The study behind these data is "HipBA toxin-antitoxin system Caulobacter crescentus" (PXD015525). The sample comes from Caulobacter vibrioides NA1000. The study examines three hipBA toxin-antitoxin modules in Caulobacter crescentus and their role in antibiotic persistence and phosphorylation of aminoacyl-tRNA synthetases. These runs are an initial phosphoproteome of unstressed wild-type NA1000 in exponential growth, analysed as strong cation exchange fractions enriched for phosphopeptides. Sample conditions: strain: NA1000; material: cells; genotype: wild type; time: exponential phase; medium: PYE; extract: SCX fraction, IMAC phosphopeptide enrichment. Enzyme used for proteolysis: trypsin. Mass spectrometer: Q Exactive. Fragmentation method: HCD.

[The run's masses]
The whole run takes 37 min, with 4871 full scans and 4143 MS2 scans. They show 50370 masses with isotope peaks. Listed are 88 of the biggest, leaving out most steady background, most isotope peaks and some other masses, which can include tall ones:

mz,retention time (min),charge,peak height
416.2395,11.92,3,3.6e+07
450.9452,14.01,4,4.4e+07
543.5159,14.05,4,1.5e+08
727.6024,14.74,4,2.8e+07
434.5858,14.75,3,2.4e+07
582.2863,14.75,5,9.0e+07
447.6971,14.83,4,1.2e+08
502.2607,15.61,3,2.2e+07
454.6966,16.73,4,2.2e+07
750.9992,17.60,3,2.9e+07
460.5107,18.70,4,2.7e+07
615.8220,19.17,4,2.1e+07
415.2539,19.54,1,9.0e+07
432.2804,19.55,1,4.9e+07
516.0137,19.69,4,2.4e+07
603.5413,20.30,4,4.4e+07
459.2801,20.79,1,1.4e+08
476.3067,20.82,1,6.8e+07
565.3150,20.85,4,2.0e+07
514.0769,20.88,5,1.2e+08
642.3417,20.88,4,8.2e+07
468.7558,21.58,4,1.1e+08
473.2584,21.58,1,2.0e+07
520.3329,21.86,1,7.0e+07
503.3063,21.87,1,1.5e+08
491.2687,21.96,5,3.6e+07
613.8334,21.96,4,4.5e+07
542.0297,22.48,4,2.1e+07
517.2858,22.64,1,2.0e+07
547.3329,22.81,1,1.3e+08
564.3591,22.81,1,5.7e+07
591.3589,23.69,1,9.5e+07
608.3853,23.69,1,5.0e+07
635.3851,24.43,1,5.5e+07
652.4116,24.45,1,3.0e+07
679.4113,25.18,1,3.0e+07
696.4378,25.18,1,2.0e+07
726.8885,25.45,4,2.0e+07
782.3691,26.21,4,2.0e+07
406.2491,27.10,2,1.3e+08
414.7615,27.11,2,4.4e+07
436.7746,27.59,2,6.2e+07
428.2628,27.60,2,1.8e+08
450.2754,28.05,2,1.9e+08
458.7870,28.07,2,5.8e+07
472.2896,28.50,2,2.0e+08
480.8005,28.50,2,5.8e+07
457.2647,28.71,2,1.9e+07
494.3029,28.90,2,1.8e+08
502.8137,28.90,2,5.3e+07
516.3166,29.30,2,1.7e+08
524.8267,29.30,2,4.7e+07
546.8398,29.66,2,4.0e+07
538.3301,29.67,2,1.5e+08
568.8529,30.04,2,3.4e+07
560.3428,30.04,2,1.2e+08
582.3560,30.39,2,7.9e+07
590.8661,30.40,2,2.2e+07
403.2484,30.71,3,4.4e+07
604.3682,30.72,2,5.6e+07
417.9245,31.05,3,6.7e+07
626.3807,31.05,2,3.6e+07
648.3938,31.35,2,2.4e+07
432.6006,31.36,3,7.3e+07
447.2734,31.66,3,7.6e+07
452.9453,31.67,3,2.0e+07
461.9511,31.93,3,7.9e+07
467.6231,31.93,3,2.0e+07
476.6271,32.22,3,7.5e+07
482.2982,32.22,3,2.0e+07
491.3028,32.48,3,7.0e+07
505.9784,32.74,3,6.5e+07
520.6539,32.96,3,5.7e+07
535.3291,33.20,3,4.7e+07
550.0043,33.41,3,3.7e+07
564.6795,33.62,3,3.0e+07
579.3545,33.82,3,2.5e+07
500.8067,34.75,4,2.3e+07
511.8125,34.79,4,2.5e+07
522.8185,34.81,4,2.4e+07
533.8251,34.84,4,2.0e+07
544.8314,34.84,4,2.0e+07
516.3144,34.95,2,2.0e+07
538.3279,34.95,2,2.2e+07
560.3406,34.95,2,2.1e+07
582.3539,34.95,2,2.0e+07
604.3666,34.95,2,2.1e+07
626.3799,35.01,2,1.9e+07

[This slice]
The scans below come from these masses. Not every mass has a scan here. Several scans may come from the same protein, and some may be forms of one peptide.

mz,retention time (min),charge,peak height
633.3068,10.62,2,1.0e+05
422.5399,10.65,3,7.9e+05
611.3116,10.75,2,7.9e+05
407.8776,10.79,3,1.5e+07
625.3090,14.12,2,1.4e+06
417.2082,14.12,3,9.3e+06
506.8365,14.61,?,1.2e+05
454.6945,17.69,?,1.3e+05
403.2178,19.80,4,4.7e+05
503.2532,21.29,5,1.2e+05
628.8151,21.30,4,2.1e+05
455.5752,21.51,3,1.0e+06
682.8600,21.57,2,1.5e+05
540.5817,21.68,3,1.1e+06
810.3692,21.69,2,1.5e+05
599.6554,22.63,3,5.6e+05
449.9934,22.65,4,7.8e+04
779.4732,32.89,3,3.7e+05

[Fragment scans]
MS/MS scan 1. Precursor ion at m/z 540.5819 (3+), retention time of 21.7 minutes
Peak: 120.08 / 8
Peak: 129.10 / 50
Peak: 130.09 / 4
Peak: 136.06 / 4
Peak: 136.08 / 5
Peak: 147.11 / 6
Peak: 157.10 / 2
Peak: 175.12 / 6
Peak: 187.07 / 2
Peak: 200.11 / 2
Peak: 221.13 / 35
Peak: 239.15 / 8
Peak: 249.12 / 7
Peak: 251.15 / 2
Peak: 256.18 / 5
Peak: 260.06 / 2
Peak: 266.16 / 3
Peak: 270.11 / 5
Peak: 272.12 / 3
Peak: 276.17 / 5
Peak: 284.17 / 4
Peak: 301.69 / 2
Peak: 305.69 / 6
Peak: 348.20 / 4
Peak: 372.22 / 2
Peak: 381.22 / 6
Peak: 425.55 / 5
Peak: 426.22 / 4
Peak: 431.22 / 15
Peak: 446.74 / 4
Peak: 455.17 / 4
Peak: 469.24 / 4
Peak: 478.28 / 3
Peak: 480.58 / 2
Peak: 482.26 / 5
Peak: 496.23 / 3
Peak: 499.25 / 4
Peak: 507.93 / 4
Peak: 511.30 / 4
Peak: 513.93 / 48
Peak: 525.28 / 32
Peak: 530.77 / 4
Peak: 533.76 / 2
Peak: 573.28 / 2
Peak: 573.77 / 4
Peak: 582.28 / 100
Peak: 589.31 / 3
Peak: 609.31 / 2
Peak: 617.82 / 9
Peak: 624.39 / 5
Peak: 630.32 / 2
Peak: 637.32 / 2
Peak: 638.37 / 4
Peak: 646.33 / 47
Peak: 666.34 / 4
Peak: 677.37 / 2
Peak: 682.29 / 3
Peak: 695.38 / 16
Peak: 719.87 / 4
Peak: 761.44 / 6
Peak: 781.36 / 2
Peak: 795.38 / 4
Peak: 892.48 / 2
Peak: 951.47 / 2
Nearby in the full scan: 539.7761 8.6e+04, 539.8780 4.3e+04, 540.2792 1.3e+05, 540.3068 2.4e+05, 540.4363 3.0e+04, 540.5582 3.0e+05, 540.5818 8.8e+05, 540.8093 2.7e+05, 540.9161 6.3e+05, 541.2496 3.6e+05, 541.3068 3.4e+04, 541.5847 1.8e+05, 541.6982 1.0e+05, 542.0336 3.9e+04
Top candidate: T[Phospho]FKPERDGLFCAR
Match probability: 0.90
Other contenders: none in contention
Source protein: DNA-directed RNA polymerase subunit beta' (rpoC, Q9AAU1)
Fragment annotation: 120.08 immonium F | 175.12 y1 | 431.22 y11(3+) | 469.24 y8(2+) | 496.23 y4 | 507.93 prec-98(3+) | 511.30 internal KPER | 533.76 y9(2+) | 573.28 y10-18(2+) | 573.77 y10-17(2+) | 582.28 y10(2+) | 609.31 y5 | 637.32 y11-18(2+) | 646.33 y11(2+) | 666.34 y6 | 719.87 y12(2+) | 781.36 y7

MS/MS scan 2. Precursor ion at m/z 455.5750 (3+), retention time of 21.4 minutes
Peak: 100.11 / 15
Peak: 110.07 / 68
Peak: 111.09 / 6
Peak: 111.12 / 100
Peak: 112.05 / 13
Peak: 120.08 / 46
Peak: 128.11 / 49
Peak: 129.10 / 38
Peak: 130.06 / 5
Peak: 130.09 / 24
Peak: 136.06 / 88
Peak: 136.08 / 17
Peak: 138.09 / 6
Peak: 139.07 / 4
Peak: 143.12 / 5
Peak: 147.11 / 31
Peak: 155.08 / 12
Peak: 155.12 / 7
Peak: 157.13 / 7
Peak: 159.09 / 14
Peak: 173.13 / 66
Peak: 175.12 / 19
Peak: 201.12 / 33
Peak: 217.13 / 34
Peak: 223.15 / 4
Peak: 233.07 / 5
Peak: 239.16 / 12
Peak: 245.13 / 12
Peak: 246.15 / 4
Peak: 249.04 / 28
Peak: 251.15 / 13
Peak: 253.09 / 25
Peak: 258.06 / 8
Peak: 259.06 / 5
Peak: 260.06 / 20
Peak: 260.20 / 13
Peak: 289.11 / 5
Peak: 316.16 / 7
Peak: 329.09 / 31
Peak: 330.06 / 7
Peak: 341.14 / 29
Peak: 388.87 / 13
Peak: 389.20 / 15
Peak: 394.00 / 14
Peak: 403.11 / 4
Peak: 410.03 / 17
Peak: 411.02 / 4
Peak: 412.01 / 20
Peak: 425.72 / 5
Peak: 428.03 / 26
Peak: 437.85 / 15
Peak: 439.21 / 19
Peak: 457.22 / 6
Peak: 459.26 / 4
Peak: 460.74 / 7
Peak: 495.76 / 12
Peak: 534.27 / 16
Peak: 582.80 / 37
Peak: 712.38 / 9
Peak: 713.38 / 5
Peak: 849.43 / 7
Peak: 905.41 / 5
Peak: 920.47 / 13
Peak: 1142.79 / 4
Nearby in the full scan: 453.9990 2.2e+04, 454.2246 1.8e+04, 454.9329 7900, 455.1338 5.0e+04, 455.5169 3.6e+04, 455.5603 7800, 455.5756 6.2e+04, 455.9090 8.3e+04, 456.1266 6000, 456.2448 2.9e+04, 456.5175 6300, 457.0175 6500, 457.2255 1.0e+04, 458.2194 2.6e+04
Top candidate: VTPFAHEWHLK
Match probability: 0.99
Other contenders: none in contention
Source protein: Acyl-CoA dehydrogenase (CCNA_03184, A0A0H3CAZ0)
Fragment annotation: 110.07 immonium H | 120.08 immonium F | 129.10 y1-18 | 130.09 y1-17 | 147.11 y1 | 159.09 immonium W | 173.13 a2 | 201.12 b2 | 260.20 y2 | 316.16 internal PFA | 388.87 y9(3+) | 389.20 y9(3+) isotope | 460.74 y7(2+) | 534.27 y8(2+) | 582.80 y9(2+) | 712.38 y5 | 849.43 y6 | 920.47 y7

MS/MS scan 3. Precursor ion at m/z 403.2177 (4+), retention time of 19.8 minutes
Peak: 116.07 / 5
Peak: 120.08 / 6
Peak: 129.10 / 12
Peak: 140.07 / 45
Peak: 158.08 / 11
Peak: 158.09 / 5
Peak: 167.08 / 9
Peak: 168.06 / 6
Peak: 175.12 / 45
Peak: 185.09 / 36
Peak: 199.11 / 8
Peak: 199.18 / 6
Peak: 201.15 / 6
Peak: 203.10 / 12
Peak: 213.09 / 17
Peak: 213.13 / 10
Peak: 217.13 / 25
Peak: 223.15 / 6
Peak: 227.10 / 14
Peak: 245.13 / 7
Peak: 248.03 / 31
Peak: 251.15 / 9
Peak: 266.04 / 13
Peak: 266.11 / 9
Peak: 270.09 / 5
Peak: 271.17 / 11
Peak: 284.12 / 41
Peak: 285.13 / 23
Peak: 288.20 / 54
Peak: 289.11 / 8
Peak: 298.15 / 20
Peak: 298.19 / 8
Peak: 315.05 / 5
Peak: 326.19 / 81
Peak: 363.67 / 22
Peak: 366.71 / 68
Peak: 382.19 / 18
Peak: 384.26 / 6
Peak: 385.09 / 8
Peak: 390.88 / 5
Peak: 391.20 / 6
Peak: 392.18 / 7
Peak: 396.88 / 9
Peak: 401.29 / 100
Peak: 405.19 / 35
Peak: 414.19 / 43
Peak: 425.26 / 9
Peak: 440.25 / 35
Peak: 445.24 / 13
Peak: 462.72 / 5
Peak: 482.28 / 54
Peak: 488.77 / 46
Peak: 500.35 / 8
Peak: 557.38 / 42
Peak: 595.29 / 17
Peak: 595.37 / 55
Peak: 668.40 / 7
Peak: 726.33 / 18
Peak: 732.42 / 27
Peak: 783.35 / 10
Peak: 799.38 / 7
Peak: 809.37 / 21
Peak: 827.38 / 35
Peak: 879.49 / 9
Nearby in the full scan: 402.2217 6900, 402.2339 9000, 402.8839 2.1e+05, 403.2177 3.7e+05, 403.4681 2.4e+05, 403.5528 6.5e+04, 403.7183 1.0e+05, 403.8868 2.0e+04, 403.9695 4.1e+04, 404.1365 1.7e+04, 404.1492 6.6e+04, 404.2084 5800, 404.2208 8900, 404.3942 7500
Top candidate: ARHTEMTPEGVLLR
Match probability: 0.99
Other contenders: none in contention
Source protein: DNA-directed RNA polymerase subunit beta' (rpoC, Q9AAU1)
Fragment annotation: 158.09 y1-17 | 175.12 y1 | 201.15 y3(2+) | 266.11 internal PEG-18 | 271.17 y2-17 | 284.12 internal PEG | 288.20 y2 | 298.15 b5(2+) | 363.67 b6(2+) | 384.26 y3-17 | 401.29 y3 | 405.19 b7-18(2+) | 414.19 b7(2+) | 462.72 b8(2+) | 500.35 y4 | 557.38 y5 | 595.29 b5 | 668.40 y6-18 | 726.33 b6 | 799.38 a7 | 809.37 b7-18 | 827.38 b7

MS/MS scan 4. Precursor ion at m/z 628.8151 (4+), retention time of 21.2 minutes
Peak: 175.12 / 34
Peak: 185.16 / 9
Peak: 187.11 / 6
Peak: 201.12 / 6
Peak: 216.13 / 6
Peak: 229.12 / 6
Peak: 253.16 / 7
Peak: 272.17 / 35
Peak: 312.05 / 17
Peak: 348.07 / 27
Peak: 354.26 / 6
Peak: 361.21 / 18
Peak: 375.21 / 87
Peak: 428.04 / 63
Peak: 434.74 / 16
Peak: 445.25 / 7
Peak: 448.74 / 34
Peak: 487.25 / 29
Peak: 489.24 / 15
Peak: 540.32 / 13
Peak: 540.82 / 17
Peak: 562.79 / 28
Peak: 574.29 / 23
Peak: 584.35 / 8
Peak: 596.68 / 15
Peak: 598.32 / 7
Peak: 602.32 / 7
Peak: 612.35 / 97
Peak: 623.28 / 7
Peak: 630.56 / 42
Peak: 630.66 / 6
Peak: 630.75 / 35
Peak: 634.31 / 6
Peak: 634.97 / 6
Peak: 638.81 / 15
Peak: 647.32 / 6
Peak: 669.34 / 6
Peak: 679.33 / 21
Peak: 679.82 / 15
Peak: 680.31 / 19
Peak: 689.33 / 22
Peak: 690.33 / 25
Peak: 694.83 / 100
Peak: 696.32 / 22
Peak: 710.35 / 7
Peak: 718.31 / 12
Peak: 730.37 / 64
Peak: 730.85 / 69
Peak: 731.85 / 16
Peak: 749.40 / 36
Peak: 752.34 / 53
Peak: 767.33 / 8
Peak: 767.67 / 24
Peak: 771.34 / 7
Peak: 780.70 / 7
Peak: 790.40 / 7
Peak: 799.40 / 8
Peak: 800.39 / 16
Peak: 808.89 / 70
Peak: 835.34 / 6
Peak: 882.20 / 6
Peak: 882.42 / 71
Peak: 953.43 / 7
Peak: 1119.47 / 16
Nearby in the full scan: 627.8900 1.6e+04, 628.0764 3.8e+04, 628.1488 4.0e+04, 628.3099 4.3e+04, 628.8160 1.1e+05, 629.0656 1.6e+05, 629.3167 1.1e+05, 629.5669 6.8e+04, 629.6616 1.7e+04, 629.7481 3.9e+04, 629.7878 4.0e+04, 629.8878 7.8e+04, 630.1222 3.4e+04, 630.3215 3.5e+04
Top candidate: IRAAAEHFIDIRPMSDDEAAQR
Match probability: 0.99
Other contenders: none in contention
Source protein: protein O-GlcNAc transferase (CCNA_01164, A0A0H3C799)
Fragment annotation: 175.12 y1 | 201.12 internal ID-28 | 229.12 internal ID | 253.16 b2-17 | 375.21 b7(2+) | 445.25 y4 | 448.74 b8(2+) | 562.79 b10(2+) | 574.29 y5 | 584.35 a6 | 612.35 b6 | 634.31 y16(3+) | 694.83 y12(2+) | 749.40 b7 | 752.34 y13(2+) | 800.39 y21(3+) | 808.89 y14(2+) | 882.42 y15(2+) | 1119.47 y10

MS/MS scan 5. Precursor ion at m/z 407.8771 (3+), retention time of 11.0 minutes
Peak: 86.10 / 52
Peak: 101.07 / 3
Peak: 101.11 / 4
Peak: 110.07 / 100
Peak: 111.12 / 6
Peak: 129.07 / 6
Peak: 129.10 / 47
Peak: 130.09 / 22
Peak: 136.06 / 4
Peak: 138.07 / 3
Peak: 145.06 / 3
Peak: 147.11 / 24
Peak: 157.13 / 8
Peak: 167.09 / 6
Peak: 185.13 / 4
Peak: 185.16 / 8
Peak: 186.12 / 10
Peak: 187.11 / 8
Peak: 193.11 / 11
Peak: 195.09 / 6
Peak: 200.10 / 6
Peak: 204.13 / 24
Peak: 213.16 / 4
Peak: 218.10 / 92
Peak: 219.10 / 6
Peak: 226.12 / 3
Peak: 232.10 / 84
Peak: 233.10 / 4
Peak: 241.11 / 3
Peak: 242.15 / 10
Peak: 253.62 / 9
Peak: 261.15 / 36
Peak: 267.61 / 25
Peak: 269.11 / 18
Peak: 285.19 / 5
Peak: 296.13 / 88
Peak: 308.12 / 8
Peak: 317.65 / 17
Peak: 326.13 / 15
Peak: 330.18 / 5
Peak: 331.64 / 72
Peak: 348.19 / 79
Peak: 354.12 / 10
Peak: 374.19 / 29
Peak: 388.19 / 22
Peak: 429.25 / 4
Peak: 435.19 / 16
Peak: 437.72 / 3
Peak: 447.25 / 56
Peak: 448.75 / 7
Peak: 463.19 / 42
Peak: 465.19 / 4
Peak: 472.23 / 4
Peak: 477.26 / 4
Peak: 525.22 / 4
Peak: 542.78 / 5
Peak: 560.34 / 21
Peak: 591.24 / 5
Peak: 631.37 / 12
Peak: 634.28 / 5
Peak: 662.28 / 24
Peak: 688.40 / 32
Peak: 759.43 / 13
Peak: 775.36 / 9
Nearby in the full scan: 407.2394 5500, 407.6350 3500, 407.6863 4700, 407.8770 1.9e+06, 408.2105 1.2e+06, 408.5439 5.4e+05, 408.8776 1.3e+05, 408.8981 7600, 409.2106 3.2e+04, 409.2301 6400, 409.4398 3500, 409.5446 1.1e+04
Top candidate: HMGHAGAIVSGGK
Match probability: 0.99
Other contenders: none in contention
Source protein: Succinate--CoA ligase [ADP-forming] subunit alpha (sucD, A0A0H3C3C4)
Fragment annotation: 86.10 immonium L/I | 101.07 internal AG-28 | 101.11 immonium K | 110.07 immonium H | 129.07 internal AG | 129.10 y1-18 | 130.09 y1-17 | 145.06 internal SG | 147.11 y1 | 157.13 internal AI-28 | 167.09 internal GH-28 | 185.13 internal AI | 185.16 internal IV-28 | 186.12 y2-18 | 187.11 y2-17 | 195.09 internal GH | 200.10 internal AGA | 204.13 y2 | 213.16 internal IV | 232.10 b4(2+) | 241.11 a2 | 242.15 internal GAI | 261.15 y3 | 267.61 b5(2+) | 269.11 b2 | 296.13 b6(2+) | 308.12 b3-18 | 326.13 b3 | 330.18 y4-18 | 331.64 b7(2+) | 348.19 y4 | 388.19 b8(2+) | 429.25 y5-18 | 435.19 a4 | 437.72 b9(2+) | 447.25 y5 | 448.75 y10(2+) | 463.19 b4 | 472.23 b10-18(2+) | 477.26 y11(2+) | 542.78 y12(2+) | 560.34 y6 | 591.24 b6 | 631.37 y7 | 634.28 a7 | 662.28 b7 | 688.40 y8 | 759.43 y9 | 775.36 b8

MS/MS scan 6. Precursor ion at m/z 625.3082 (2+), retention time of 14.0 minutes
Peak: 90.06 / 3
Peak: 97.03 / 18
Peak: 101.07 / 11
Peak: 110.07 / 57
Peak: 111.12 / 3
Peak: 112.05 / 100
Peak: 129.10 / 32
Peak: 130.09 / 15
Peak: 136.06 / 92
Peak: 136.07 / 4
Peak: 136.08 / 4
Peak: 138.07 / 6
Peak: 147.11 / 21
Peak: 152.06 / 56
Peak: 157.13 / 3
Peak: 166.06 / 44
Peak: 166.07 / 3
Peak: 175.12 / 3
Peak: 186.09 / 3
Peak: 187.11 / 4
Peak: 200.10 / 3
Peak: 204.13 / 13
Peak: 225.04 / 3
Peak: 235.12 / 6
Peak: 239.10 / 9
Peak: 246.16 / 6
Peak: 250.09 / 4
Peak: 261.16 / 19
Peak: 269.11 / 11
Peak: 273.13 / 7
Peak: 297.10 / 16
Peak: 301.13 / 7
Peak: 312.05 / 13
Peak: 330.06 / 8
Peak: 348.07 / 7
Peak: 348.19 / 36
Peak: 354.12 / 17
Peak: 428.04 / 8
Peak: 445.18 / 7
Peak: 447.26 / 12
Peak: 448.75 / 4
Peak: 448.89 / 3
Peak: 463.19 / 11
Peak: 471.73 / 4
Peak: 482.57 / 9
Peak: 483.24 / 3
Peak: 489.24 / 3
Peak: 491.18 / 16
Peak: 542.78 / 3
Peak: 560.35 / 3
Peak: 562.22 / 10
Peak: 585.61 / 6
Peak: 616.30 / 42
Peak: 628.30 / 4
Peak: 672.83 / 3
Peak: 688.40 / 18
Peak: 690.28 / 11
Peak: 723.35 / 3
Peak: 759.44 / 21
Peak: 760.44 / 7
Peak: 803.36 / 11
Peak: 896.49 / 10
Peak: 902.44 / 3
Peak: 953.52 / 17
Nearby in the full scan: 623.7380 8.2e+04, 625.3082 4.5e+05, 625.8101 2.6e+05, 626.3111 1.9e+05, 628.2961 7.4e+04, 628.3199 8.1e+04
Compared with scan 5, this peptide measures about 27.99 Da heavier. The peaks in common include that scan's y3, y4, y5, y6, y8, y9, y10(2+) and y12(2+). Shifted by that mass: scan 5's b2 to 297.10, b3 to 354.12, b4 to 491.18, b7 to 690.28, b8 to 803.36.
Top candidate: [Formyl]-HMGHAGAIVSGGK
Match probability: 0.90
Other contenders: none in contention
Source protein: Succinate--CoA ligase [ADP-forming] subunit alpha (sucD, A0A0H3C3C4)
Fragment annotation: 110.07 immonium H | 129.10 y1-18 | 130.09 y1-17 | 138.07 a1 | 147.11 y1 | 166.06 b1 | 187.11 y2-17 | 200.10 internal AGA | 204.13 y2 | 261.16 y3 | 269.11 a2 | 297.10 b2 | 348.19 y4 | 354.12 b3 | 447.26 y5 | 448.75 y10(2+) | 463.19 a4 | 491.18 b4 | 542.78 y12(2+) | 560.35 y6 | 562.22 b5 | 616.30 prec-18(2+) | 688.40 y8 | 690.28 b7 | 759.44 y9 | 803.36 b8 | 896.49 y10 | 902.44 b9 | 953.52 y11

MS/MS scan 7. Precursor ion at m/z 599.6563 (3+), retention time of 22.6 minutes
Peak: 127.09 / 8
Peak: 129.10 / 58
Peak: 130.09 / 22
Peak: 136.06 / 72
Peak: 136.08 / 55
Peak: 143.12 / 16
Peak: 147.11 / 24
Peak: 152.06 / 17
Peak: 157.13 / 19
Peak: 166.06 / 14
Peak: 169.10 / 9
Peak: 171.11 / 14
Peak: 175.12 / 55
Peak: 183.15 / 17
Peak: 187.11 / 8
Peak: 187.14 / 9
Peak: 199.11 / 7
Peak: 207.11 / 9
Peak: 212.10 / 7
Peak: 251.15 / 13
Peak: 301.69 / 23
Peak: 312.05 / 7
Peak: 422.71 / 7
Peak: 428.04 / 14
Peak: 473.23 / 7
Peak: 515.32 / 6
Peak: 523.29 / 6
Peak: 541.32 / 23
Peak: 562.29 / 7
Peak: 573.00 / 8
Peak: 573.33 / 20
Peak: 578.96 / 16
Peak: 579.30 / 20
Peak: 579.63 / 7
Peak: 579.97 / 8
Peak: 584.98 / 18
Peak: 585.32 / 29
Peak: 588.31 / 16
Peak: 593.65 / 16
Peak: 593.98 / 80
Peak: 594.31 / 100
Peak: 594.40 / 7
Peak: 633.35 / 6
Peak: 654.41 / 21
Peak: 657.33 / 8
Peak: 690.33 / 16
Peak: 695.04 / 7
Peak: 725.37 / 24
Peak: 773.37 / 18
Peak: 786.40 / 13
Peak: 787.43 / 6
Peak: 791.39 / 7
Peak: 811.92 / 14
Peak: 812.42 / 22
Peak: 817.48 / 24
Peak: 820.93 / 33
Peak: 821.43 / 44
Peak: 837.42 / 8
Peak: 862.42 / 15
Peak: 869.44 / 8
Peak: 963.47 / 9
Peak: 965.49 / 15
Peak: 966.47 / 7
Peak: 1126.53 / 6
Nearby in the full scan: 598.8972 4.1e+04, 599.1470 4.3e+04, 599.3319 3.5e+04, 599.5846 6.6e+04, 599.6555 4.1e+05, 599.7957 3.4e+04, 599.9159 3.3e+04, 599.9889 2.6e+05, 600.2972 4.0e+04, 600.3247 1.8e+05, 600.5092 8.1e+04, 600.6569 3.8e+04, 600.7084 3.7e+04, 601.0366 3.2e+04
Top candidate: RNNFSATATYLLNRR
Match probability: 0.99
Other contenders: none in contention
Source protein: Beta-barrel porin type 2 (CCNA_00162, A0A0H3C3X1)
Fragment annotation: 136.08 immonium Y | 175.12 y1 | 422.71 b8-18(2+) | 473.23 b9-18(2+) | 541.32 y4-17 | 593.65 prec-18(3+) | 593.98 prec-17(3+) | 594.31 prec-17(3+) isotope | 633.35 y11(2+) | 654.41 y5-17 | 690.33 b6 | 725.37 b13-17(2+) | 773.37 b7-18 | 791.39 b7 | 811.92 b14(2+) | 812.42 y14-17(2+) | 817.48 y6-17 | 820.93 y14(2+) | 821.43 y14(2+) isotope | 862.42 b8 | 963.47 b9 | 1126.53 b10

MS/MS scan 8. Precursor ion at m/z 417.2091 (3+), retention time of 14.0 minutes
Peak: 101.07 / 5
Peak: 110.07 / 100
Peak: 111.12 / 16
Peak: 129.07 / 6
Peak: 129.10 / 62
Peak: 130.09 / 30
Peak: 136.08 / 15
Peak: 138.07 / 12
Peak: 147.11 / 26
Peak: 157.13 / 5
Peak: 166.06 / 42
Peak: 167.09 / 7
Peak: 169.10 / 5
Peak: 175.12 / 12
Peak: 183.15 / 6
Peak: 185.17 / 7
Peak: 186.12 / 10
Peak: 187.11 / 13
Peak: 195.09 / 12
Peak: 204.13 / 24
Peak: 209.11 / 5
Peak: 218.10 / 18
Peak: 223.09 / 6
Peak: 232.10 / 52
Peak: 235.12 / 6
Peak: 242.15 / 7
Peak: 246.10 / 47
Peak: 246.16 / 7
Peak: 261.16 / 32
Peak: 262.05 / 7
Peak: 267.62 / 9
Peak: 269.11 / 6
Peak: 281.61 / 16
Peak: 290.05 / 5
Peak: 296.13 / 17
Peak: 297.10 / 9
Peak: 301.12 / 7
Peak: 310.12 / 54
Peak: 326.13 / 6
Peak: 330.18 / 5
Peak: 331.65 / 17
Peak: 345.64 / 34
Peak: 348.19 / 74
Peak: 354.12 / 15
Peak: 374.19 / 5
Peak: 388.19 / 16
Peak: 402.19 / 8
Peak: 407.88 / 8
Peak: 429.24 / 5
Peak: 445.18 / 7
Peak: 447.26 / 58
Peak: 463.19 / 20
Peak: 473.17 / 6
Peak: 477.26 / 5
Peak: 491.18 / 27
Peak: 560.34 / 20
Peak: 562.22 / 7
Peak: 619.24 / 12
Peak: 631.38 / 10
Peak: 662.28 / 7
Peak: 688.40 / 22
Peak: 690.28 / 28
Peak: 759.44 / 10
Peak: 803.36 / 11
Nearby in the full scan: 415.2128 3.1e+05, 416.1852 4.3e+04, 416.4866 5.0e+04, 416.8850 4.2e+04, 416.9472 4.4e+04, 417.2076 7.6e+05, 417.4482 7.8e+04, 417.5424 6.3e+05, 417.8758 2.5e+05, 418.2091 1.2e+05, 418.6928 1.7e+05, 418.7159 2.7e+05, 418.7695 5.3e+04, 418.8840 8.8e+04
The same neutral mass as scan 6, at another charge and at about the same time. Recurring here: scan 6's y1, y2, y3, y4, y5, y6, y8 and y9.
Top candidate: [Formyl]-HMGHAGAIVSGGK
Match probability: 0.85
Other contenders: none in contention
Source protein: Succinate--CoA ligase [ADP-forming] subunit alpha (sucD, A0A0H3C3C4)
Fragment annotation: 101.07 internal AG-28 | 110.07 immonium H | 129.07 internal AG | 129.10 y1-18 | 130.09 y1-17 | 138.07 a1 | 147.11 y1 | 166.06 b1 | 167.09 internal GH-28 | 186.12 y2-18 | 187.11 y2-17 | 195.09 internal GH | 204.13 y2 | 209.11 internal HA | 242.15 internal GAI | 246.10 b4(2+) | 261.16 y3 | 269.11 a2 | 281.61 b5(2+) | 297.10 b2 | 301.12 b6-18(2+) | 310.12 b6(2+) | 326.13 a3 | 330.18 y4-18 | 345.64 b7(2+) | 348.19 y4 | 354.12 b3 | 402.19 b8(2+) | 429.24 y5-18 | 447.26 y5 | 463.19 a4 | 473.17 b4-18 | 477.26 y11(2+) | 491.18 b4 | 560.34 y6 | 562.22 b5 | 619.24 b6 | 631.38 y7 | 662.28 a7 | 688.40 y8 | 690.28 b7 | 759.44 y9 | 803.36 b8

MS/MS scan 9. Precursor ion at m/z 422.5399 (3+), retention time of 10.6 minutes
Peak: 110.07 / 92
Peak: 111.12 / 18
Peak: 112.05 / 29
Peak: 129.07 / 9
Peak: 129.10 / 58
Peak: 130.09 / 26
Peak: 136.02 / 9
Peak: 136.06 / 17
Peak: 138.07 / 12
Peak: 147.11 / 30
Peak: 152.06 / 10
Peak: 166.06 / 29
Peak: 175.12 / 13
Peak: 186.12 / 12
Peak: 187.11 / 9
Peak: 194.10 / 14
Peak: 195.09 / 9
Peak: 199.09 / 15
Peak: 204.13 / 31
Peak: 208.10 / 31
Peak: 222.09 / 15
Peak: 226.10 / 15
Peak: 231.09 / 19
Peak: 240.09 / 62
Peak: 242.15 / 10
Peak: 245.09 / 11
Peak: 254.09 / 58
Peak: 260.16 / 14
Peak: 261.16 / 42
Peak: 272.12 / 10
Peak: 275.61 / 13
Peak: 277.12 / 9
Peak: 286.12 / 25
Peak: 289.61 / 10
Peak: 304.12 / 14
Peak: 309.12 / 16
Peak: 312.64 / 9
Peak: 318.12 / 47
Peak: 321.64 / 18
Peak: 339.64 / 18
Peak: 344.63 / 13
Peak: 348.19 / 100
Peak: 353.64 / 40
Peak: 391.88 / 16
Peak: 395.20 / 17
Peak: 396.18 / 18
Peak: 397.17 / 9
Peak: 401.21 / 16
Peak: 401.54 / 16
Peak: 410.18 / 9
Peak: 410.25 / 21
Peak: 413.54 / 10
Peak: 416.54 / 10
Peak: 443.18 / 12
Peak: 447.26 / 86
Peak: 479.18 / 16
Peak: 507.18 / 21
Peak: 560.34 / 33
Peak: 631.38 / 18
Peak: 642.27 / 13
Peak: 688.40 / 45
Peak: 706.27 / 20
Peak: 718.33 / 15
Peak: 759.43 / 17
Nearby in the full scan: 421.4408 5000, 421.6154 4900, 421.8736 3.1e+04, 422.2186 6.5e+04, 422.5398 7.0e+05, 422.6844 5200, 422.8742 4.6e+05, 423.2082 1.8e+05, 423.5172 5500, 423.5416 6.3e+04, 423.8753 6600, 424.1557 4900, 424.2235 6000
Relative to scan 8, the neutral mass is about 15.99 Da heavier. Shared peaks include that scan's y2, y3, y4, y5, y6, y7, y8 and y9. Moved by the same mass, divided by the ion's charge: scan 8's b4 to 507.18, b4(2+) to 254.09, b5(2+) to 289.61, b6(2+) to 318.12, b7 to 706.27.
Top candidate: [Formyl]-HM[Oxidation]GHAGAIVSGGK
Match probability: 0.80
Other contenders: none in contention
Source protein: Succinate--CoA ligase [ADP-forming] subunit alpha (sucD, A0A0H3C3C4), if the peptide is right
Fragment annotation: 110.07 immonium H | 129.07 internal AG | 129.10 y1-18 | 130.09 y1-17 | 138.07 a1 | 147.11 y1 | 166.06 b1 | 186.12 y2-18 | 187.11 y2-17 | 195.09 internal GH | 204.13 y2 | 242.15 internal GAI | 245.09 b4-18(2+) | 254.09 b4(2+) | 261.16 y3 | 289.61 b5(2+) | 309.12 b6-18(2+) | 318.12 b6(2+) | 344.63 b7-18(2+) | 348.19 y4 | 353.64 b7(2+) | 410.18 b8(2+) | 416.54 prec-18(3+) | 443.18 b4-64 | 447.26 y5 | 479.18 a4 | 507.18 b4 | 560.34 y6 | 631.38 y7 | 642.27 b7-64 | 688.40 y8 | 706.27 b7 | 759.43 y9

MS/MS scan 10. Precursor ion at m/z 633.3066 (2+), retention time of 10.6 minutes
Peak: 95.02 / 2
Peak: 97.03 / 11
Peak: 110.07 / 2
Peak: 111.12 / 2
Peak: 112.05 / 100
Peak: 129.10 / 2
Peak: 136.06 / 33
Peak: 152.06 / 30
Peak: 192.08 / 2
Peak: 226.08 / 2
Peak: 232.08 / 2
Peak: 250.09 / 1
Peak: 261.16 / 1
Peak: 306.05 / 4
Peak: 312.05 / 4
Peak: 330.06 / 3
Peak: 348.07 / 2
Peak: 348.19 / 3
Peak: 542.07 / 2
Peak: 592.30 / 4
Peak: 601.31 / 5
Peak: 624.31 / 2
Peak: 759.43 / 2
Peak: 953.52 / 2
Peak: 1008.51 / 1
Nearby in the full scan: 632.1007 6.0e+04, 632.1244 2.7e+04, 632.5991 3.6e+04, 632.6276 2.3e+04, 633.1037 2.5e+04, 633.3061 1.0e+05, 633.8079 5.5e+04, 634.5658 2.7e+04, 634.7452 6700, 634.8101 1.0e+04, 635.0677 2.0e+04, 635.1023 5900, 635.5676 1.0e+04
Top candidate: [Formyl]-HM[Oxidation]GHAGAIVSGGK
Match probability: 0.40
Other contenders: none in contention
Source protein: Succinate--CoA ligase [ADP-forming] subunit alpha (sucD, A0A0H3C3C4), if the peptide is right
Fragment annotation: 110.07 immonium H | 129.10 y1-18 | 261.16 y3 | 348.19 y4 | 601.31 prec-64(2+) | 624.31 prec-18(2+) | 759.43 y9 | 953.52 y11

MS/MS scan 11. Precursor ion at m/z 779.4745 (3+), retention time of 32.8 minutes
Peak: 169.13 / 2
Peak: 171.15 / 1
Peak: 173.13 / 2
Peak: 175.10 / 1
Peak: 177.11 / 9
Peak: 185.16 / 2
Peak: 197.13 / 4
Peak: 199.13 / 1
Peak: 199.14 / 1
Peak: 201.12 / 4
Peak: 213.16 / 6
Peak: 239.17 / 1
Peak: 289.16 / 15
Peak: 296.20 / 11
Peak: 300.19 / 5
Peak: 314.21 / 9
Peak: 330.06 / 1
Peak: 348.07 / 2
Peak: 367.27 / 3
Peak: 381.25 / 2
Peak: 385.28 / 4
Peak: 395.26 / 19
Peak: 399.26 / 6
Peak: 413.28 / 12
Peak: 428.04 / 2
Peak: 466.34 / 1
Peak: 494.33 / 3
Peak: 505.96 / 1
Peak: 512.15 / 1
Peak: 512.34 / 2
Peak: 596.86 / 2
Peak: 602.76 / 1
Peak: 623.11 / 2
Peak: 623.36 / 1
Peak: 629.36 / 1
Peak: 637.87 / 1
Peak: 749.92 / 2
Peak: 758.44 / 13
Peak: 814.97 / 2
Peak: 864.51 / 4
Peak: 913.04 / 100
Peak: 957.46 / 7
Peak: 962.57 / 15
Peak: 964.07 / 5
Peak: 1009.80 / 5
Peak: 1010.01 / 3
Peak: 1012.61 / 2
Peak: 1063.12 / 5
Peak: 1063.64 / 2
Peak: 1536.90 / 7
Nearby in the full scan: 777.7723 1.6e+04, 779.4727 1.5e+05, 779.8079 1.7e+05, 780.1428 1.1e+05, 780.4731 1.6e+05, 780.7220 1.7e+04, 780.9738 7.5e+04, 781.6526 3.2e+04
Top candidate: VLTVVPVIPPELRPLVPLDGGR
Match probability: 0.90
Other contenders: none in contention
Source protein: DNA-directed RNA polymerase subunit beta' (rpoC, Q9AAU1)
Fragment annotation: 169.13 internal VP-28 | 171.15 internal VV-28 | 173.13 internal TV-28 | 185.16 a2 | 197.13 internal VP | 199.14 internal VV | 201.12 internal TV | 213.16 b2 | 289.16 y3 | 296.20 b3-18 | 300.19 internal TVV | 314.21 b3 | 385.28 a4 | 395.26 b4-18 | 413.28 b4 | 494.33 b5-18 | 512.34 b5 | 596.86 y11(2+) | 749.92 y14-17(2+) | 758.44 y14(2+) | 814.97 y15(2+) | 864.51 y16(2+) | 913.04 y17(2+) | 962.57 y18(2+)

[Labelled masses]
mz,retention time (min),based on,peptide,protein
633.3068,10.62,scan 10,[Formyl]-HM[Oxidation]GHAGAIVSGGK (only a guess),"sucD, if the peptide is right"
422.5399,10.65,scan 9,[Formyl]-HM[Oxidation]GHAGAIVSGGK (uncertain),"sucD, if the peptide is right"
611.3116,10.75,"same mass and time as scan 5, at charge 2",HMGHAGAIVSGGK,sucD
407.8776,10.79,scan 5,HMGHAGAIVSGGK,sucD
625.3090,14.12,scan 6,[Formyl]-HMGHAGAIVSGGK,sucD
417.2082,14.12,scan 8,[Formyl]-HMGHAGAIVSGGK,sucD
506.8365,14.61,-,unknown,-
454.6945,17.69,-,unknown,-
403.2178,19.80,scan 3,ARHTEMTPEGVLLR,rpoC
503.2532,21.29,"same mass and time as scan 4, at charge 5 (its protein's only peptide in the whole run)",IRAAAEHFIDIRPMSDDEAAQR,protein O-GlcNAc transferase (A0A0H3C799) (rests on one peptide)
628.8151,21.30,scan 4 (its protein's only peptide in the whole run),IRAAAEHFIDIRPMSDDEAAQR,protein O-GlcNAc transferase (A0A0H3C799) (rests on one peptide)
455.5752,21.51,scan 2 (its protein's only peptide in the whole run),VTPFAHEWHLK,Acyl-CoA dehydrogenase (A0A0H3CAZ0) (rests on one peptide)
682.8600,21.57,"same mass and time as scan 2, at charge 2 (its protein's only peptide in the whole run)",VTPFAHEWHLK,Acyl-CoA dehydrogenase (A0A0H3CAZ0) (rests on one peptide)
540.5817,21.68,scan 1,T[Phospho]FKPERDGLFCAR,rpoC
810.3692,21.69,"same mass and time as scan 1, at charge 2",T[Phospho]FKPERDGLFCAR,rpoC
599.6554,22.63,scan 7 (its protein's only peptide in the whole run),RNNFSATATYLLNRR,Beta-barrel porin type 2 (A0A0H3C3X1) (rests on one peptide)
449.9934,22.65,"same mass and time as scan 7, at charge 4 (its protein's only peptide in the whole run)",RNNFSATATYLLNRR,Beta-barrel porin type 2 (A0A0H3C3X1) (rests on one peptide)
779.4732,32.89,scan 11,VLTVVPVIPPELRPLVPLDGGR,rpoC

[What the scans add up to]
- Scans 1, 3 and 11: 3 peptides of DNA-directed RNA polymerase subunit beta' (rpoC, Q9AAU1). These scans cover residues 49-61, 240-261 and 552-565 of its 1396 residues.